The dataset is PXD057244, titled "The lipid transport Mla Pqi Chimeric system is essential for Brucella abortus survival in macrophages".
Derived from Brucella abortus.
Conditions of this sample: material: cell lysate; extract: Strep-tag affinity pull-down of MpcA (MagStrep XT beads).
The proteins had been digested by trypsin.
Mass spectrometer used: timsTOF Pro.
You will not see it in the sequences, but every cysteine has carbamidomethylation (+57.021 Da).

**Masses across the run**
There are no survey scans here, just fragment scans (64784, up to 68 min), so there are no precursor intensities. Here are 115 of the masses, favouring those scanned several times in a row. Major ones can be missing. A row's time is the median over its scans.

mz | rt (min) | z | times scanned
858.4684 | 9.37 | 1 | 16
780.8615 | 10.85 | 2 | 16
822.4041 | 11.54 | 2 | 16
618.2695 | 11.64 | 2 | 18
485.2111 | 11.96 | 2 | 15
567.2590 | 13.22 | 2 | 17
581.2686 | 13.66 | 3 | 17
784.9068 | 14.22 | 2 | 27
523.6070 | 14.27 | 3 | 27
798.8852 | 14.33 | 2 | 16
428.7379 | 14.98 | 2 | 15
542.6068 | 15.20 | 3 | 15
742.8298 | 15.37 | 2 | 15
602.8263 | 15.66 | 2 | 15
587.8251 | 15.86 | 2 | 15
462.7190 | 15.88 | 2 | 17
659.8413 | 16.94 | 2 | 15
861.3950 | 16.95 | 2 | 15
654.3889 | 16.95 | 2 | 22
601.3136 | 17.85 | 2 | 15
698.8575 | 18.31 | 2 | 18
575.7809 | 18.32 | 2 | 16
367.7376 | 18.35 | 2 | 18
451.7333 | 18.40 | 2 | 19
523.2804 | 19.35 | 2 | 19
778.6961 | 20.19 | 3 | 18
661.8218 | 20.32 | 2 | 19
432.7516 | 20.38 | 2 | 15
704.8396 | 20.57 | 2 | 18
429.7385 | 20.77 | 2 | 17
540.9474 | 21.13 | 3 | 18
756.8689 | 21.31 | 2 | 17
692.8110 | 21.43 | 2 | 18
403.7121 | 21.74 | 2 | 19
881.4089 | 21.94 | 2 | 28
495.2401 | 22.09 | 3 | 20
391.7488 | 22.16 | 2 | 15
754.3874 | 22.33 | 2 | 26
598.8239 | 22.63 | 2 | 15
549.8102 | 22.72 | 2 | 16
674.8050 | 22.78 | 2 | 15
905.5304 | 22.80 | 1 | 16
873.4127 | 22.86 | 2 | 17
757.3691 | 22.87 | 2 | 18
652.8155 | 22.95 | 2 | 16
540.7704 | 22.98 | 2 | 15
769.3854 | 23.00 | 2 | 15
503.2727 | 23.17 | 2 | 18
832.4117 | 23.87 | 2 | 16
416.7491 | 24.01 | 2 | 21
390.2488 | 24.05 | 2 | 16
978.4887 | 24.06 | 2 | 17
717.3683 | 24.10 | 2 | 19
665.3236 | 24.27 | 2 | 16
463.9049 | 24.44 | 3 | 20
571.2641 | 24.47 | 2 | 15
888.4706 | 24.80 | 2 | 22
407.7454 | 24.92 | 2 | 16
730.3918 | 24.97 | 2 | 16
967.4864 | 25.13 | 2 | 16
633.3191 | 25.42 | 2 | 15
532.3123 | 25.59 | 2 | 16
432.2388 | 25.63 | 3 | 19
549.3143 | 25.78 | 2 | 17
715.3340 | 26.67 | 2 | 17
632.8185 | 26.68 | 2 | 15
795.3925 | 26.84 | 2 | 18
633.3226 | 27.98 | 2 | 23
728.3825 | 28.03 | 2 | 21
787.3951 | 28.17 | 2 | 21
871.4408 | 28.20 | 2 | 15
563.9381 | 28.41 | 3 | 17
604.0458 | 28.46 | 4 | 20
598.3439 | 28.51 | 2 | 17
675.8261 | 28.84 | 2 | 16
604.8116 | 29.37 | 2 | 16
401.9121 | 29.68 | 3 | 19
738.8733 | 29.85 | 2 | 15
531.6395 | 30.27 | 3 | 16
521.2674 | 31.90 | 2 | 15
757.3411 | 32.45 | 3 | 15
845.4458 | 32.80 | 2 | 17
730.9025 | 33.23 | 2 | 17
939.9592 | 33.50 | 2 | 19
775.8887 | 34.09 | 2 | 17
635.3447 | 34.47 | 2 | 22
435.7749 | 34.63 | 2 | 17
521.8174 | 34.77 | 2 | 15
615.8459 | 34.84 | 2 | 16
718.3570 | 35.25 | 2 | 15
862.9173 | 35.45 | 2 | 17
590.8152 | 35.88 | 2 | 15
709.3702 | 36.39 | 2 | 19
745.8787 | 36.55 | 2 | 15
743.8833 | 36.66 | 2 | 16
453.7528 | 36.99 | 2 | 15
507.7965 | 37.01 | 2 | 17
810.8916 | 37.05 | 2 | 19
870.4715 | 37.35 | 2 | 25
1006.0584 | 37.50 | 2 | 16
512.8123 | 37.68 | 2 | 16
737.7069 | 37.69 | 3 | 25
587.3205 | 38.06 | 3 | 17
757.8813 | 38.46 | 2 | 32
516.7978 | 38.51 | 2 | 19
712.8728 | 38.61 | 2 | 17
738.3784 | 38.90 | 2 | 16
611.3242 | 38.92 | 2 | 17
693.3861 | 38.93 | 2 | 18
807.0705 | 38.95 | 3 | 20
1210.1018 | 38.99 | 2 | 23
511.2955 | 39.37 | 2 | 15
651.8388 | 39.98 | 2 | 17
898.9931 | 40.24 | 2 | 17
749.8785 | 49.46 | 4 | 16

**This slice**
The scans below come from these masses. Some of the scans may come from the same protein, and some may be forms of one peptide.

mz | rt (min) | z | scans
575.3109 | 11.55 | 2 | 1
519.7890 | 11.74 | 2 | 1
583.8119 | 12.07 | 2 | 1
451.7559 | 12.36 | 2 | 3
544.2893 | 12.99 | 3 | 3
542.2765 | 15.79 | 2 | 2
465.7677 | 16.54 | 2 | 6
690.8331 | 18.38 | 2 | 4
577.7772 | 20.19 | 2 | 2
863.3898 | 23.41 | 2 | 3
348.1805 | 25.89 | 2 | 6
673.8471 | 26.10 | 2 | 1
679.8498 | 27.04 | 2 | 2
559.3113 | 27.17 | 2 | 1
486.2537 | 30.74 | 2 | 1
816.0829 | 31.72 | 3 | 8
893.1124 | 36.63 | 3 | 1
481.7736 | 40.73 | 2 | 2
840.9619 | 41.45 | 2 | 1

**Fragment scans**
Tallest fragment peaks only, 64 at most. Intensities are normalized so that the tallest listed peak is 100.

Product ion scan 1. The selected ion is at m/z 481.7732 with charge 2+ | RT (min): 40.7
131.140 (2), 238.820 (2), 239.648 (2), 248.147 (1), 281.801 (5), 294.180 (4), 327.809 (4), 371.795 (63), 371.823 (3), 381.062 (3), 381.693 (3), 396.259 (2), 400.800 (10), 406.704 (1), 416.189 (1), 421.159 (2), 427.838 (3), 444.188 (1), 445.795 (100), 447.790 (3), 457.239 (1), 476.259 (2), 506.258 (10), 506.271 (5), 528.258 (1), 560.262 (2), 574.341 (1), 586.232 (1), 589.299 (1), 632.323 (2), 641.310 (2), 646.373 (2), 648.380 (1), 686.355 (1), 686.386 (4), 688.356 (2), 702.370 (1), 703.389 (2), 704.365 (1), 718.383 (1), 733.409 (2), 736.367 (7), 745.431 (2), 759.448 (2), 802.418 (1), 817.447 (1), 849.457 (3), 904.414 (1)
Candidate: LLMVPDFK [strong]
Source protein: ABC transporter extracellular solute binding protein (BruAb2_1043, F8WJR5)
Ion assignments: [(506.258, "y4"), (736.367, "y6"), (294.180, "y2"), (849.457, "y7")]

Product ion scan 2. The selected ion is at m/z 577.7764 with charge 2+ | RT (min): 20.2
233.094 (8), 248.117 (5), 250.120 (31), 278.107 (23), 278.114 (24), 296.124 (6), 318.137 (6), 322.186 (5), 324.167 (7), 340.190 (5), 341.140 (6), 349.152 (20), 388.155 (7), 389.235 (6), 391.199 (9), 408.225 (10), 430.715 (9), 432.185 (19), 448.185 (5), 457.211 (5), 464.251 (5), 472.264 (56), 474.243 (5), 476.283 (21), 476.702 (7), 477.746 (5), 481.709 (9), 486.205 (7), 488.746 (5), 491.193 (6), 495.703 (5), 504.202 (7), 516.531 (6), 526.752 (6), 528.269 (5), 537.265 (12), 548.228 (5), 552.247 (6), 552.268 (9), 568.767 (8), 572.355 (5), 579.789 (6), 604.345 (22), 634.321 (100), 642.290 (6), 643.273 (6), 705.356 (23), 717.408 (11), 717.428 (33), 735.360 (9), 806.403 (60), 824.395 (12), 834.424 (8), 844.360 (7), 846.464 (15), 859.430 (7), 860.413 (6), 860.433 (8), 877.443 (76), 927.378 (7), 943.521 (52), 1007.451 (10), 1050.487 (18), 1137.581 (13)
Candidate: NYATAPENFK [very strong]
Source protein: ABC transporter extracellular solute binding protein (BruAb2_1043, F8WJR5)
Ion assignments: [(634.321, "y5"), (877.443, "y8"), (806.403, "y7"), (250.120, "a2"), (278.114, "b2"), (705.356, "y6"), (349.152, "b3"), (432.185, "b4-H2O"), (537.265, "y4"), (408.225, "y3"), (391.199, "y3-NH3"), (430.715, "y8-NH3 2+"), (860.433, "y8-H2O iso1"), (859.430, "y8-H2O"), (860.413, "y8-NH3")]

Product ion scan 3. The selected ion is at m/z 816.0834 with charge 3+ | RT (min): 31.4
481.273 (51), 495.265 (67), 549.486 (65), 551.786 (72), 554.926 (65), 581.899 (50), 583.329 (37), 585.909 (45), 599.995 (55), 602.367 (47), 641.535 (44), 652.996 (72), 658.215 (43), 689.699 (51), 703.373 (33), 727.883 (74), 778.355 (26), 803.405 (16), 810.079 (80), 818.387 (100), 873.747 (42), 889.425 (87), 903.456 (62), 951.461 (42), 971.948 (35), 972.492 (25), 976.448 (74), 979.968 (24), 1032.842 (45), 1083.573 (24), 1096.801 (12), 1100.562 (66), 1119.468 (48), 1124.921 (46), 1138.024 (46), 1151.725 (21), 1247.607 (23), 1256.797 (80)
Candidate: no reliable match

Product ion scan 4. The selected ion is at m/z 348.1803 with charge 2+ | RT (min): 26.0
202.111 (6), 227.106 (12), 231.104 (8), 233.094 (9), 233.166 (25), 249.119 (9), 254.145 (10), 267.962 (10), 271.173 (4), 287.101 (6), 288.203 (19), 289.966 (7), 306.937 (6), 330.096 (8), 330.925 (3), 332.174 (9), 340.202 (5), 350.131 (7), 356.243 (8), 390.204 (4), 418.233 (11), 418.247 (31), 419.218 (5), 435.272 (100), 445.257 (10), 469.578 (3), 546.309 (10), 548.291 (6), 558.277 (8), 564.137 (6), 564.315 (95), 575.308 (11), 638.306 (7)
Candidate: none found

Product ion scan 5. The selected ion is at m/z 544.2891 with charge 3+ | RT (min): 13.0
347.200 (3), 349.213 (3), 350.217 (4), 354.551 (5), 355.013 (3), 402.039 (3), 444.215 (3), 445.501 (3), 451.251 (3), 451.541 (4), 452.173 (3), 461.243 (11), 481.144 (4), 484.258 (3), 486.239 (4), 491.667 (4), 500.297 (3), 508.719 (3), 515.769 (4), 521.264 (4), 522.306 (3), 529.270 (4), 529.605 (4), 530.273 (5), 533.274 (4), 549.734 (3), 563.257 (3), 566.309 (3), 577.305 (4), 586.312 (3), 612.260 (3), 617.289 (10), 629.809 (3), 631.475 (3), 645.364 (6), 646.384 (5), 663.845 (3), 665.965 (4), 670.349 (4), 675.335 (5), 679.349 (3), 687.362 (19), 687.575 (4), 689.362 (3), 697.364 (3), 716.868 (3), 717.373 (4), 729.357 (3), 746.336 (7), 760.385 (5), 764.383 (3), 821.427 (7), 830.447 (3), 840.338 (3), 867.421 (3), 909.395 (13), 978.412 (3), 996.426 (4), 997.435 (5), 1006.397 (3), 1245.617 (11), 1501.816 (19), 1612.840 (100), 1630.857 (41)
Candidate: unknown

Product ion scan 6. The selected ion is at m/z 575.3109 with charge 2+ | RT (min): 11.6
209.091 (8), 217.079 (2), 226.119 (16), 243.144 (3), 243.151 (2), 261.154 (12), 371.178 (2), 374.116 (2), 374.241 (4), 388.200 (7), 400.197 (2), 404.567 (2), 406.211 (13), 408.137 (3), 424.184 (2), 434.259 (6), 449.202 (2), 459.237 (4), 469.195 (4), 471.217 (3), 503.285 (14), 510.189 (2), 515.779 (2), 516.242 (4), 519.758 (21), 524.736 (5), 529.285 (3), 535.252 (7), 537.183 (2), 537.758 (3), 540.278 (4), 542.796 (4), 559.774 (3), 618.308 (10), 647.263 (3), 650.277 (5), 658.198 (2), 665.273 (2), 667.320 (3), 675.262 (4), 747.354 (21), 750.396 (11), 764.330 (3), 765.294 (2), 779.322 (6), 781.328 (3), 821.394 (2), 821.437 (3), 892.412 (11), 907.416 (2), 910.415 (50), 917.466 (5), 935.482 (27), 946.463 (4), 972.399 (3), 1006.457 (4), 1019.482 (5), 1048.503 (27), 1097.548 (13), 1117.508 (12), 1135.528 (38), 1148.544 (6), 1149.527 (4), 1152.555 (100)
Candidate: TINATQSTVSK [strong]
Source protein: Transcriptional regulator, LysR family (BruAb1_0350, Q57F34)
Ion assignments: [(935.482, "y9"), (503.285, "y5-H2O"), (261.154, "y5 2+"), (750.396, "y7"), (434.259, "y4"), (917.466, "y9-H2O"), (459.237, "y9-H2O 2+"), (821.437, "y8"), (515.779, "y10-H2O 2+")]

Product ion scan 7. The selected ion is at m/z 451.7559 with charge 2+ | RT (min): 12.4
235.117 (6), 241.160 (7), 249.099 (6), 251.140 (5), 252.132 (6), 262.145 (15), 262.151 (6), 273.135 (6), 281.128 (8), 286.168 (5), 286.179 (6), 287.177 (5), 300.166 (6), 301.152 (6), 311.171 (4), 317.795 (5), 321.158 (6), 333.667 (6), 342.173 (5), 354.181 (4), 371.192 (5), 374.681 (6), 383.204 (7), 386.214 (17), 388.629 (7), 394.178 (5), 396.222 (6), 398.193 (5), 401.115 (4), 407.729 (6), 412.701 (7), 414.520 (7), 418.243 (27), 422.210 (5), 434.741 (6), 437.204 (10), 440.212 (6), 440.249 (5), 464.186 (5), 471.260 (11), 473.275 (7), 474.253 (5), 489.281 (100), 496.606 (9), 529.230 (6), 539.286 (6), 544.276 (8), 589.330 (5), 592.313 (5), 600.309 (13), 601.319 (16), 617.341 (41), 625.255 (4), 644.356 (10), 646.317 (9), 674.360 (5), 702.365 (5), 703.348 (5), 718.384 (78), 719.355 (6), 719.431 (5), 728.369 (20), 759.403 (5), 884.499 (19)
Candidate: unidentified

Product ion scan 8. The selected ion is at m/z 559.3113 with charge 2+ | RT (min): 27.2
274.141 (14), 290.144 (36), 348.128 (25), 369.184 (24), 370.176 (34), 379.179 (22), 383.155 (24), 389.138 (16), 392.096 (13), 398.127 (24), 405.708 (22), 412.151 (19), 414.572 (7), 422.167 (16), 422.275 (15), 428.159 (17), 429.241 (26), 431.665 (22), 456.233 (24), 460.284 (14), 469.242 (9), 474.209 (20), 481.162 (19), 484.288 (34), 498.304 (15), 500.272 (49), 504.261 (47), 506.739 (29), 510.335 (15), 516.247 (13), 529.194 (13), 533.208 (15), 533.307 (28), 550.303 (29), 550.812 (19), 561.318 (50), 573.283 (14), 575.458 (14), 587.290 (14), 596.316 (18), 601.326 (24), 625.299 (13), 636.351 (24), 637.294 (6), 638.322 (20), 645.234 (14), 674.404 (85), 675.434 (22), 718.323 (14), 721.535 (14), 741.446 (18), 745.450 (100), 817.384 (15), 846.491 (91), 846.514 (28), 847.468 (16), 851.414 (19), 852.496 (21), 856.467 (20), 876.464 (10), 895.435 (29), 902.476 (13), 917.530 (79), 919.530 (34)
Candidate: AEATAITDVVK [very strong]
Source protein: DNA mismatch repair protein MutL (mutL, Q579M7)
Ion assignments: [(745.450, "y7"), (846.491, "y8"), (674.404, "y6"), (917.530, "y9"), (561.318, "y5"), (550.303, "prec-H2O 2+"), (460.284, "y4")]

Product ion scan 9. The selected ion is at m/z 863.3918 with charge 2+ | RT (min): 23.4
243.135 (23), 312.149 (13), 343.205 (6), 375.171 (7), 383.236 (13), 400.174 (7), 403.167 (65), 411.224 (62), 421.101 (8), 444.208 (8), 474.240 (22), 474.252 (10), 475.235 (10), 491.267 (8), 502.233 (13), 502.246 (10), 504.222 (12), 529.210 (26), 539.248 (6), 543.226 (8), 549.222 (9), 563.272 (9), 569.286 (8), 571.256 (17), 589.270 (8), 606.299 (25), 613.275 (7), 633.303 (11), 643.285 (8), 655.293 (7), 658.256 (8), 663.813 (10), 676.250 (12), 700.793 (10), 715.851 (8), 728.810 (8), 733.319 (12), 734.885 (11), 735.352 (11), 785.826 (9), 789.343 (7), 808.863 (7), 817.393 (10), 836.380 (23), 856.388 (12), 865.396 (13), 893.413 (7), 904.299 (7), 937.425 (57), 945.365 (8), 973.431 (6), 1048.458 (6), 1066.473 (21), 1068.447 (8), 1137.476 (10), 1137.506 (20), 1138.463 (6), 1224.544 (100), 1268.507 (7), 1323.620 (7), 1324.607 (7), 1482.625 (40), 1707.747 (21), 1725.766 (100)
Candidate: unassigned

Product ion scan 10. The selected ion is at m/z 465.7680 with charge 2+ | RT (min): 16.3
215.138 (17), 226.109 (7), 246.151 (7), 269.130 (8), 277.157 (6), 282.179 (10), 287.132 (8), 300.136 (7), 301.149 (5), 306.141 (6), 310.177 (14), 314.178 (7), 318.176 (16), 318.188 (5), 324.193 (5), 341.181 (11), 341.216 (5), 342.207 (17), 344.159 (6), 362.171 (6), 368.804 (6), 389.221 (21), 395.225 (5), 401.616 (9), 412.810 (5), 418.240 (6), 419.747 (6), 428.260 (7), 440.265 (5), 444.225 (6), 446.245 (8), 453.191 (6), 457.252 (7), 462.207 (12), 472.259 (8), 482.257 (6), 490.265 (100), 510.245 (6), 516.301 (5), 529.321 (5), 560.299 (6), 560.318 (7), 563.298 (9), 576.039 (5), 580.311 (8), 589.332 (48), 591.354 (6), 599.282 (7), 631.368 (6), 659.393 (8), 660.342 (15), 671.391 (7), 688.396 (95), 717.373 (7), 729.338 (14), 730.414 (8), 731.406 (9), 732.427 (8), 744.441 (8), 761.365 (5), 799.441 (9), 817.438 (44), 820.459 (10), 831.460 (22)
Candidate: IEVVTAGGGK [very strong]
Source protein: DNA mismatch repair protein MutL (mutL, Q579M7)
Ion assignments: [(490.265, "y6"), (688.396, "y8"), (589.332, "y7"), (817.438, "y9"), (389.221, "y5"), (215.138, "a2"), (342.207, "b3"), (318.176, "y4"), (799.441, "y9-H2O"), (472.259, "y6-H2O"), (457.252, "prec-NH3 2+"), (301.149, "y4-NH3"), (324.193, "b3-H2O")]

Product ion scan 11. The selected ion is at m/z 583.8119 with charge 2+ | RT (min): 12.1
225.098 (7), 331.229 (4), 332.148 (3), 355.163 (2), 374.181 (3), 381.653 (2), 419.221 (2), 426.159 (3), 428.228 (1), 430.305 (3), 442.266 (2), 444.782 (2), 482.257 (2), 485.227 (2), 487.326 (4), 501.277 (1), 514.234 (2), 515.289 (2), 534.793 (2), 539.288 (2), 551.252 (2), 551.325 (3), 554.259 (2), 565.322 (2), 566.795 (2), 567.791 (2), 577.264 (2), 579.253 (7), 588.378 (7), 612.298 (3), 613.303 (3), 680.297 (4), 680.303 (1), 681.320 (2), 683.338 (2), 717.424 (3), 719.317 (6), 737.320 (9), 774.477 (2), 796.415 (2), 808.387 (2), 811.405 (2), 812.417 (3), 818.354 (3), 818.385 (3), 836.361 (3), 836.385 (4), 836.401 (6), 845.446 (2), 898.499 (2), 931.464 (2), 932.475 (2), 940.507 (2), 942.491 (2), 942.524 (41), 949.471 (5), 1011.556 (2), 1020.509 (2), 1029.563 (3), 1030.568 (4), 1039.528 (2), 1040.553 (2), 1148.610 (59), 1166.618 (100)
Candidate: HSPQETGVLAK [very strong]
Source protein: RNA methyltransferase, TrmH family, group 3 (BruAb1_1257, Q57CN9)
Ion assignments: [(1166.618, "prec"), (942.524, "y9"), (737.320, "b7"), (225.098, "b2"), (579.253, "b5"), (588.378, "y6"), (719.317, "b7-H2O"), (949.471, "b9"), (331.229, "y3"), (487.326, "y5"), (836.385, "b8"), (680.297, "b6"), (430.305, "y4"), (1029.563, "y10"), (818.385, "b8-H2O"), (612.298, "internal-PQETGV"), (717.424, "y7"), (1020.509, "b10"), (932.475, "b9-H2O iso1"), (515.289, "y10 2+"), (355.163, "internal-PQE"), (1011.556, "y10-H2O"), (931.464, "b9-H2O")]

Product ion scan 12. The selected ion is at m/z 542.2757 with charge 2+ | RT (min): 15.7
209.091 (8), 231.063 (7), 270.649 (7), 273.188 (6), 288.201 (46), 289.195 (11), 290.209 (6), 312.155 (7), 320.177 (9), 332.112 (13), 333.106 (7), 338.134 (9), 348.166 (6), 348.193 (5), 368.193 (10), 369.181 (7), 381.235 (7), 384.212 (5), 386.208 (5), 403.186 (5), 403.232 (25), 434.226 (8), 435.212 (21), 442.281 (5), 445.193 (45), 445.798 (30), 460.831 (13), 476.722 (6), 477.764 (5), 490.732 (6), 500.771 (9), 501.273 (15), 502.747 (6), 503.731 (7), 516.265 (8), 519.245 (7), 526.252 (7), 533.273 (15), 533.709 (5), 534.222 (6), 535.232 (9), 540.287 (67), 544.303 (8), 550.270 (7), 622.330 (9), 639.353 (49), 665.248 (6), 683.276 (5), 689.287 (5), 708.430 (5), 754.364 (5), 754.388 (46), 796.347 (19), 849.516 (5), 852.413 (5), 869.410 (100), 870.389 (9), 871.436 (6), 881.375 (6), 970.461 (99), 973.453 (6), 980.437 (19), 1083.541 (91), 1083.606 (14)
Candidate: LTDDVHDIR [very strong]
Source protein: DNA mismatch repair protein MutL (mutL, Q579M7)
Ion assignments: [(869.410, "y7"), (970.461, "y8"), (1083.541, "prec"), (540.287, "y4"), (639.353, "y5"), (288.201, "y2"), (754.388, "y6"), (445.193, "b4"), (403.232, "y3"), (435.212, "y7 2+"), (796.347, "b7"), (533.273, "prec-H2O 2+"), (320.177, "y5 2+"), (622.330, "y5-NH3"), (526.252, "b5-H2O"), (231.063, "internal-DD"), (312.155, "b3-H2O"), (369.181, "y6-NH3 2+"), (270.649, "y4 2+"), (476.722, "y8-H2O 2+"), (386.208, "y3-NH3")]

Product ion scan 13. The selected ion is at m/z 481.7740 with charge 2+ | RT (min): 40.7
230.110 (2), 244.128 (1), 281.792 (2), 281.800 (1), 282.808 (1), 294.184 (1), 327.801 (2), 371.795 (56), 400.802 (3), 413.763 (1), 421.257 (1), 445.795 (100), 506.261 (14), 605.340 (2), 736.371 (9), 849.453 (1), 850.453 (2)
The same precursor as scan 1 and at about the same time. Shared peaks include scan 1's y2, y4, y6 and y7.
Candidate: LLMVPDFK [strong]
Source protein: ABC transporter extracellular solute binding protein (BruAb2_1043, F8WJR5)
Ion assignments: [(506.261, "y4"), (736.371, "y6"), (605.340, "y5"), (294.184, "y2"), (849.453, "y7")]

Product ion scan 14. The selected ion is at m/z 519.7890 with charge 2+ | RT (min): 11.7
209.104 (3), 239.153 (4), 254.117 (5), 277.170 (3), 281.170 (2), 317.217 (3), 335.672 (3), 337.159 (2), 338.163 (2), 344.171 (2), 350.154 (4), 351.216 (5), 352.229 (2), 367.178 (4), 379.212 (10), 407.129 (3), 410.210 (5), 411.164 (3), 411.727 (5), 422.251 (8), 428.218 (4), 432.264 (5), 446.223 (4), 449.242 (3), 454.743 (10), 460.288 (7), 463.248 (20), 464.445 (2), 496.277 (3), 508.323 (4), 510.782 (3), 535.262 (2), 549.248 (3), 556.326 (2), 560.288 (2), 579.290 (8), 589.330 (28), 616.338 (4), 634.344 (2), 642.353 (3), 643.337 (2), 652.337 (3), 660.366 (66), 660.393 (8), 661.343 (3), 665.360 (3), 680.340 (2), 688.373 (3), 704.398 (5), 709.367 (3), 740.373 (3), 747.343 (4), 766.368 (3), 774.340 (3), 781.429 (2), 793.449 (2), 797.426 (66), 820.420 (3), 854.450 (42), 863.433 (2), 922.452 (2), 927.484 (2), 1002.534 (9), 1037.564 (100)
Candidate: LAGHAETLAR [very strong]
Source protein: DNA mismatch repair protein MutL (mutL, Q579M7)
Ion assignments: [(660.366, "y6"), (797.426, "y7"), (854.450, "y8"), (589.330, "y5"), (463.248, "y9 2+"), (379.212, "b4"), (579.290, "b6"), (460.288, "y4"), (351.216, "a4"), (510.782, "prec-H2O 2+"), (642.353, "y6-H2O"), (209.104, "internal-HA"), (680.340, "b7"), (643.337, "y6-NH3")]

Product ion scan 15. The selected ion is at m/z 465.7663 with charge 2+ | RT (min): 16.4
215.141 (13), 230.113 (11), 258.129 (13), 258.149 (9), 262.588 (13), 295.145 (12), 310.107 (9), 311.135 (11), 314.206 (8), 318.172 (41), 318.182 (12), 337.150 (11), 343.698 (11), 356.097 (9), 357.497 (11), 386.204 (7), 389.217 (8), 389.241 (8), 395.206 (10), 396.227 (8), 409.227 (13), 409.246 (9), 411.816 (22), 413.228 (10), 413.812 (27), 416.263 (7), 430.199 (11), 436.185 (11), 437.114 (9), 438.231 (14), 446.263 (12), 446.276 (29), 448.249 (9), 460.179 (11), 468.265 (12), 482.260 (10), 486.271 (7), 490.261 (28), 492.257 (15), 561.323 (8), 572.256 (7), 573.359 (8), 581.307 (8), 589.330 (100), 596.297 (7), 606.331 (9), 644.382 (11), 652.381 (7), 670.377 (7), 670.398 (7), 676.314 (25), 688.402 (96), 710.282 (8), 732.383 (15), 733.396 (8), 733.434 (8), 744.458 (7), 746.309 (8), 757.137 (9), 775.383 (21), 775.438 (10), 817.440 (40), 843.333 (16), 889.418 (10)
Same precursor as scan 10 and at about the same time. The peaks in common include that scan's y4, y5, y6, y7, y8 and y9.
Candidate: IEVVTAGGGK [very strong]
Source protein: DNA mismatch repair protein MutL (mutL, Q579M7)
Ion assignments: [(589.330, "y7"), (688.402, "y8"), (817.440, "y9"), (490.261, "y6"), (215.141, "a2"), (409.227, "y9 2+"), (318.182, "y4"), (230.113, "internal-TAG"), (389.217, "y5"), (314.206, "a3"), (670.377, "b7"), (670.398, "y8-H2O")]

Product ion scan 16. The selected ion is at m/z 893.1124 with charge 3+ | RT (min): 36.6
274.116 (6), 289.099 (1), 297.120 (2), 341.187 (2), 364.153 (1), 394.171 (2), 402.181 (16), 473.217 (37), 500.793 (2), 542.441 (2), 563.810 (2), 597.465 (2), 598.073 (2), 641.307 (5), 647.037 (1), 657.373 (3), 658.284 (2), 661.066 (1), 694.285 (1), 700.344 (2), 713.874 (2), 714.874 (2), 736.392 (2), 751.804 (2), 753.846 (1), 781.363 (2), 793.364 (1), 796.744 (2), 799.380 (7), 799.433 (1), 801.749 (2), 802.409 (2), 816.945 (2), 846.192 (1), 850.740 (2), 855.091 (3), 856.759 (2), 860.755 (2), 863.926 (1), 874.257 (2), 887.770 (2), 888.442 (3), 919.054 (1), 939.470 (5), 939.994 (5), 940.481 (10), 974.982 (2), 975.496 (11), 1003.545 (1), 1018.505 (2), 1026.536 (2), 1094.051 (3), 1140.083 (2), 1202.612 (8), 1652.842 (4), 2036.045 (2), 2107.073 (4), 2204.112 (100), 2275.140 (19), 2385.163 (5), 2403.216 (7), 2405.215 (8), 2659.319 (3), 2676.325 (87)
Candidate: unidentified
A peptide near this m/z would explain some peaks: ICQAPASAPQPENWQEIVAEKPGR (3+, m/z 892.78): b3 402.181, b4 473.217, b6 641.307, b8 799.380, y14 1652.842, y20 2204.112, y21 2275.140, y22 2403.216

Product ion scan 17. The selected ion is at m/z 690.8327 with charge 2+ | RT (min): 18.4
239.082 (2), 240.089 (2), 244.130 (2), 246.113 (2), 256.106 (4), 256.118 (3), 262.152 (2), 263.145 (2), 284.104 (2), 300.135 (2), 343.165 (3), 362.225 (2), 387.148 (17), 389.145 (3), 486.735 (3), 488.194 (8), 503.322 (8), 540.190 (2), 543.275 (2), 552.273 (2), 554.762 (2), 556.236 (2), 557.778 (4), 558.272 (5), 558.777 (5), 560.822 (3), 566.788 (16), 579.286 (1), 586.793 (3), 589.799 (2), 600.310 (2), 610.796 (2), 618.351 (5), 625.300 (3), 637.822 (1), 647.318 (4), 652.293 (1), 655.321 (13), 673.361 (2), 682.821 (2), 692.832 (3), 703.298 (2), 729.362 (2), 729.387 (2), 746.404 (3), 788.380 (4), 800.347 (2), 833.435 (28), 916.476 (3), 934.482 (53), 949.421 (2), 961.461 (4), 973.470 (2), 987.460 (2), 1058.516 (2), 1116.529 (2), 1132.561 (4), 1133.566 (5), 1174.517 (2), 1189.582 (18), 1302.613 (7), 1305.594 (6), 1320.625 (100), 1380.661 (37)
Candidate: not identified

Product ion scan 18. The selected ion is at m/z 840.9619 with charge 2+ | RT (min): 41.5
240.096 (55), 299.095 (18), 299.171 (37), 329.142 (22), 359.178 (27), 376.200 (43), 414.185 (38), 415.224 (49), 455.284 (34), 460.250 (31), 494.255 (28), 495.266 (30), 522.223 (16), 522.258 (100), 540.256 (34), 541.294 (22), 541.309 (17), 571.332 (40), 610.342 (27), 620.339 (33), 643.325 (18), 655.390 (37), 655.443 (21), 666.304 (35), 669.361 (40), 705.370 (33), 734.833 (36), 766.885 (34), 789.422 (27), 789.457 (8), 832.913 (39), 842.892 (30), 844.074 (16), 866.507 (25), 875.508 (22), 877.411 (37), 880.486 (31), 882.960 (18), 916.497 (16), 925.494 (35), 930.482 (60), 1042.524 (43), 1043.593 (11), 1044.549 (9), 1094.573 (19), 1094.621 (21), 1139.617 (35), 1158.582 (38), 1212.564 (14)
Candidate: none found

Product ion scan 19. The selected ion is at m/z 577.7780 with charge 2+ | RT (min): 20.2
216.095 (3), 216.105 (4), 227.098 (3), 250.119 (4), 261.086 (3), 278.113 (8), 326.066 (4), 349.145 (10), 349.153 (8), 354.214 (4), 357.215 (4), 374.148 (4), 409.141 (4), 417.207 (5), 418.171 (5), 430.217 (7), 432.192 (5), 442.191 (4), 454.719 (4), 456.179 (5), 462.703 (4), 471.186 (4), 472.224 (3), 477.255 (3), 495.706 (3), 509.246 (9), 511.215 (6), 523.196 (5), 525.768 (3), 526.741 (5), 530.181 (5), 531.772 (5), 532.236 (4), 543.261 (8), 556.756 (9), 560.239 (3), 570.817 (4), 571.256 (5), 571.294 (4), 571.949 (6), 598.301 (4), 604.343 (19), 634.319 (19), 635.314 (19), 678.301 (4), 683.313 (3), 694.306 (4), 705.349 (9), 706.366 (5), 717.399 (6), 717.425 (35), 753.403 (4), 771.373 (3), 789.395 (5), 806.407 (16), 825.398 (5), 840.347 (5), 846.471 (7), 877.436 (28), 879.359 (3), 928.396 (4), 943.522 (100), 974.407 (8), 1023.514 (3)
The same precursor as scan 2 and at about the same time. The peaks in common include scan 2's b2, b3, y5, y6, y7 and y8.
Candidate: NYATAPENFK [strong]
Source protein: ABC transporter extracellular solute binding protein (BruAb2_1043, F8WJR5)
Ion assignments: [(877.436, "y8"), (634.319, "y5"), (806.407, "y7"), (705.349, "y6"), (278.113, "b2"), (349.153, "b3"), (430.217, "y8-H2O 2+"), (432.192, "b4-H2O"), (250.119, "a2"), (261.086, "b2-NH3")]

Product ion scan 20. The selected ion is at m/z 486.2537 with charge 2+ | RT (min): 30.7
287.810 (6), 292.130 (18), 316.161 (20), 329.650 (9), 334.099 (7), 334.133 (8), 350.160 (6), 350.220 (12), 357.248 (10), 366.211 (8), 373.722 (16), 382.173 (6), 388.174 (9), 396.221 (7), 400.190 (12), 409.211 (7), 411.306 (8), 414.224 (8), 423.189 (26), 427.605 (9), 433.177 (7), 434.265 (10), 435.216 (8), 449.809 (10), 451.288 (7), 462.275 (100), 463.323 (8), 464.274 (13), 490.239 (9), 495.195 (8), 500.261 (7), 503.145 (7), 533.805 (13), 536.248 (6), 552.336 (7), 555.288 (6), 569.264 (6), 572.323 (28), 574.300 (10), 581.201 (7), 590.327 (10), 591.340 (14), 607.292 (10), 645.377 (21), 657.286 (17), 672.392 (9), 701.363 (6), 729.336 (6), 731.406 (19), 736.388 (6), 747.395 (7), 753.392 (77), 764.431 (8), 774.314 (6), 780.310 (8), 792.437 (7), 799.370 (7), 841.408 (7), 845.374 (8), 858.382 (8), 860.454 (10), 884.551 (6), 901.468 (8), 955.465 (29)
Candidate: AFYQPFAK [strong]
Source protein: ABC transporter extracellular solute binding protein (BruAb2_1043, F8WJR5)
Ion assignments: [(462.275, "y4"), (753.392, "y6"), (607.292, "b5"), (590.327, "y5"), (536.248, "internal-FYQP"), (382.173, "b3")]

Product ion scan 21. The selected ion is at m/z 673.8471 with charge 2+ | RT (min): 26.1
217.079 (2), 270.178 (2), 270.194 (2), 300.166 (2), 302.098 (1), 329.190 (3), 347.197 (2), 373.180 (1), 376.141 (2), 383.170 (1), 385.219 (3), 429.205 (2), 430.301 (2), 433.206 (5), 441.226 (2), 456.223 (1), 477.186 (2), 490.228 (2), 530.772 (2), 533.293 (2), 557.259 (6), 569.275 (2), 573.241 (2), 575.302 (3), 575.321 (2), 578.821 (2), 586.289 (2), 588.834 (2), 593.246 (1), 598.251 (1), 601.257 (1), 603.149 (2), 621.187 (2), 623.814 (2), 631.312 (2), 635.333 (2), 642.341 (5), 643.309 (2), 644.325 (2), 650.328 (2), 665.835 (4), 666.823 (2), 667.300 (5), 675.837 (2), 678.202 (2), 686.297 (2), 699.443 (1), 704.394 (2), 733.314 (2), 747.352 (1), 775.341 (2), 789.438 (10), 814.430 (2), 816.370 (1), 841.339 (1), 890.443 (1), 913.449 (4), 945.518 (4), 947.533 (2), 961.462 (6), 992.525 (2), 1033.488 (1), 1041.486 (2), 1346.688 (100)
Candidate: no reliable match

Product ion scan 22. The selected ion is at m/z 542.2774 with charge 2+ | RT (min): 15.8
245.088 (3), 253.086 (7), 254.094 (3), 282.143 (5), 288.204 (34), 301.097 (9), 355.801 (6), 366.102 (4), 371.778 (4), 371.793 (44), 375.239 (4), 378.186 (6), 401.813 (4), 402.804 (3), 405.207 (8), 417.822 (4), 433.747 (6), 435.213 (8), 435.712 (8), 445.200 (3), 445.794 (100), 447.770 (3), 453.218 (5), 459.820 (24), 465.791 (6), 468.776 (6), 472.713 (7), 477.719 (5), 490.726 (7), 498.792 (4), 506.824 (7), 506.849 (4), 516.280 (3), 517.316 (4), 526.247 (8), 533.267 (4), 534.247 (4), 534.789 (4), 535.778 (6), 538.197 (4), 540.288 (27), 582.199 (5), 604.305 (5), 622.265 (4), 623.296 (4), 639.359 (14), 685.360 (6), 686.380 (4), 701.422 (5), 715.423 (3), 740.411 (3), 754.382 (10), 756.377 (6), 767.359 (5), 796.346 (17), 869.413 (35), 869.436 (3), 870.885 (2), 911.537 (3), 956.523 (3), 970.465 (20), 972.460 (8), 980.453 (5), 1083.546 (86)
Same precursor as scan 12 and at about the same time. Recurring here: that scan's b7, y2, y4, y5, y6, y7, y7 2+ and y8.
Candidate: LTDDVHDIR [very strong]
Source protein: DNA mismatch repair protein MutL (mutL, Q579M7)
Ion assignments: [(1083.546, "prec"), (869.413, "y7"), (288.204, "y2"), (540.288, "y4"), (970.465, "y8"), (796.346, "b7"), (639.359, "y5"), (754.382, "y6"), (435.712, "y7 2+ iso1"), (526.247, "b5-H2O"), (435.213, "y7 2+"), (533.267, "prec-H2O 2+"), (445.200, "b4")]

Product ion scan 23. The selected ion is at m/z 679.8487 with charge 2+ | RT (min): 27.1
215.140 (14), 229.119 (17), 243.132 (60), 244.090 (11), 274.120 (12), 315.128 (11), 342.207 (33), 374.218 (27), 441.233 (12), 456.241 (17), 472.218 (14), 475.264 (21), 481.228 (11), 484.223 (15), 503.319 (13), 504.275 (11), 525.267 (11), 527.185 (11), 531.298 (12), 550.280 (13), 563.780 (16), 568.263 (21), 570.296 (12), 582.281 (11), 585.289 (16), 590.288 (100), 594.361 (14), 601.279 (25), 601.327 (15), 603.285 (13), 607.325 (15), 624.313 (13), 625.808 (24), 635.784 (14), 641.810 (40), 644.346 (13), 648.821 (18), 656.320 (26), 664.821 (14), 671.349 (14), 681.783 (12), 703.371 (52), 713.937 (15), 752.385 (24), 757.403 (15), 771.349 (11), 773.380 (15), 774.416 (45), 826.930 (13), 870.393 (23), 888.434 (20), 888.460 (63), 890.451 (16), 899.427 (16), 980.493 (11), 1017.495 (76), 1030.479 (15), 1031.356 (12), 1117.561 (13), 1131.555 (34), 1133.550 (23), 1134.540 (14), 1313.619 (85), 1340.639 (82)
Candidate: ELVENAIDAGATR [very strong]
Source protein: DNA mismatch repair protein MutL (mutL, Q579M7)
Ion assignments: [(590.288, "y6"), (1017.495, "y10"), (888.460, "y9"), (243.132, "b2"), (703.371, "y7"), (774.416, "y8"), (342.207, "b3"), (656.320, "b6"), (752.385, "b7-NH3"), (568.263, "b5-NH3"), (475.264, "y5"), (585.289, "b5"), (215.140, "a2"), (550.280, "y11-NH3 2+"), (315.128, "internal-ENA"), (244.090, "internal-DAG")]

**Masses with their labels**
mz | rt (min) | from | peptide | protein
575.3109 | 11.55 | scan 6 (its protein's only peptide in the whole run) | TINATQSTVSK | Transcriptional regulator, LysR family (Q57F34) (rests on one peptide)
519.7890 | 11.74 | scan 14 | LAGHAETLAR | mutL
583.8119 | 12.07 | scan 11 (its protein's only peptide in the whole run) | HSPQETGVLAK | RNA methyltransferase, TrmH family, group 3 (Q57CN9) (rests on one peptide)
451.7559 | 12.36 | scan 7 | unassigned | -
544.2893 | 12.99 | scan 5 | unassigned | -
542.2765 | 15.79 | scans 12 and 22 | LTDDVHDIR | mutL
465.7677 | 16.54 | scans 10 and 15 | IEVVTAGGGK | mutL
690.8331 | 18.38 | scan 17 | unassigned | -
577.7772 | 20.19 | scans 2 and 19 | NYATAPENFK | ABC transporter extracellular solute binding protein (F8WJR5)
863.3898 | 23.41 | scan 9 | unassigned | -
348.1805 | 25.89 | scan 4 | unassigned | -
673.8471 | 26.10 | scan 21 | unassigned | -
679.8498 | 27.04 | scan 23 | ELVENAIDAGATR | mutL
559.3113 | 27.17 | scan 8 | AEATAITDVVK | mutL
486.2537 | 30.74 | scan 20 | AFYQPFAK | ABC transporter extracellular solute binding protein (F8WJR5)
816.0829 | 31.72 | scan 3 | unassigned | -
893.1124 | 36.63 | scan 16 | unassigned | -
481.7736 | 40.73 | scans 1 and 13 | LLMVPDFK | ABC transporter extracellular solute binding protein (F8WJR5)
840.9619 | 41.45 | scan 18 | unassigned | -

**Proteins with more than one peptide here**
- Scans 1, 2, 13, 19 and 20: 3 peptides of ABC transporter extracellular solute binding protein (BruAb2_1043, F8WJR5). These scans cover residues 44-51 and 313-330 of its 349 residues.
- Scans 8, 10, 12, 14, 15, 22 and 23: 5 peptides of DNA mismatch repair protein MutL (mutL, Q579M7). These scans cover residues 29-51, 80-88, 163-173 and 501-510 of its 623 residues.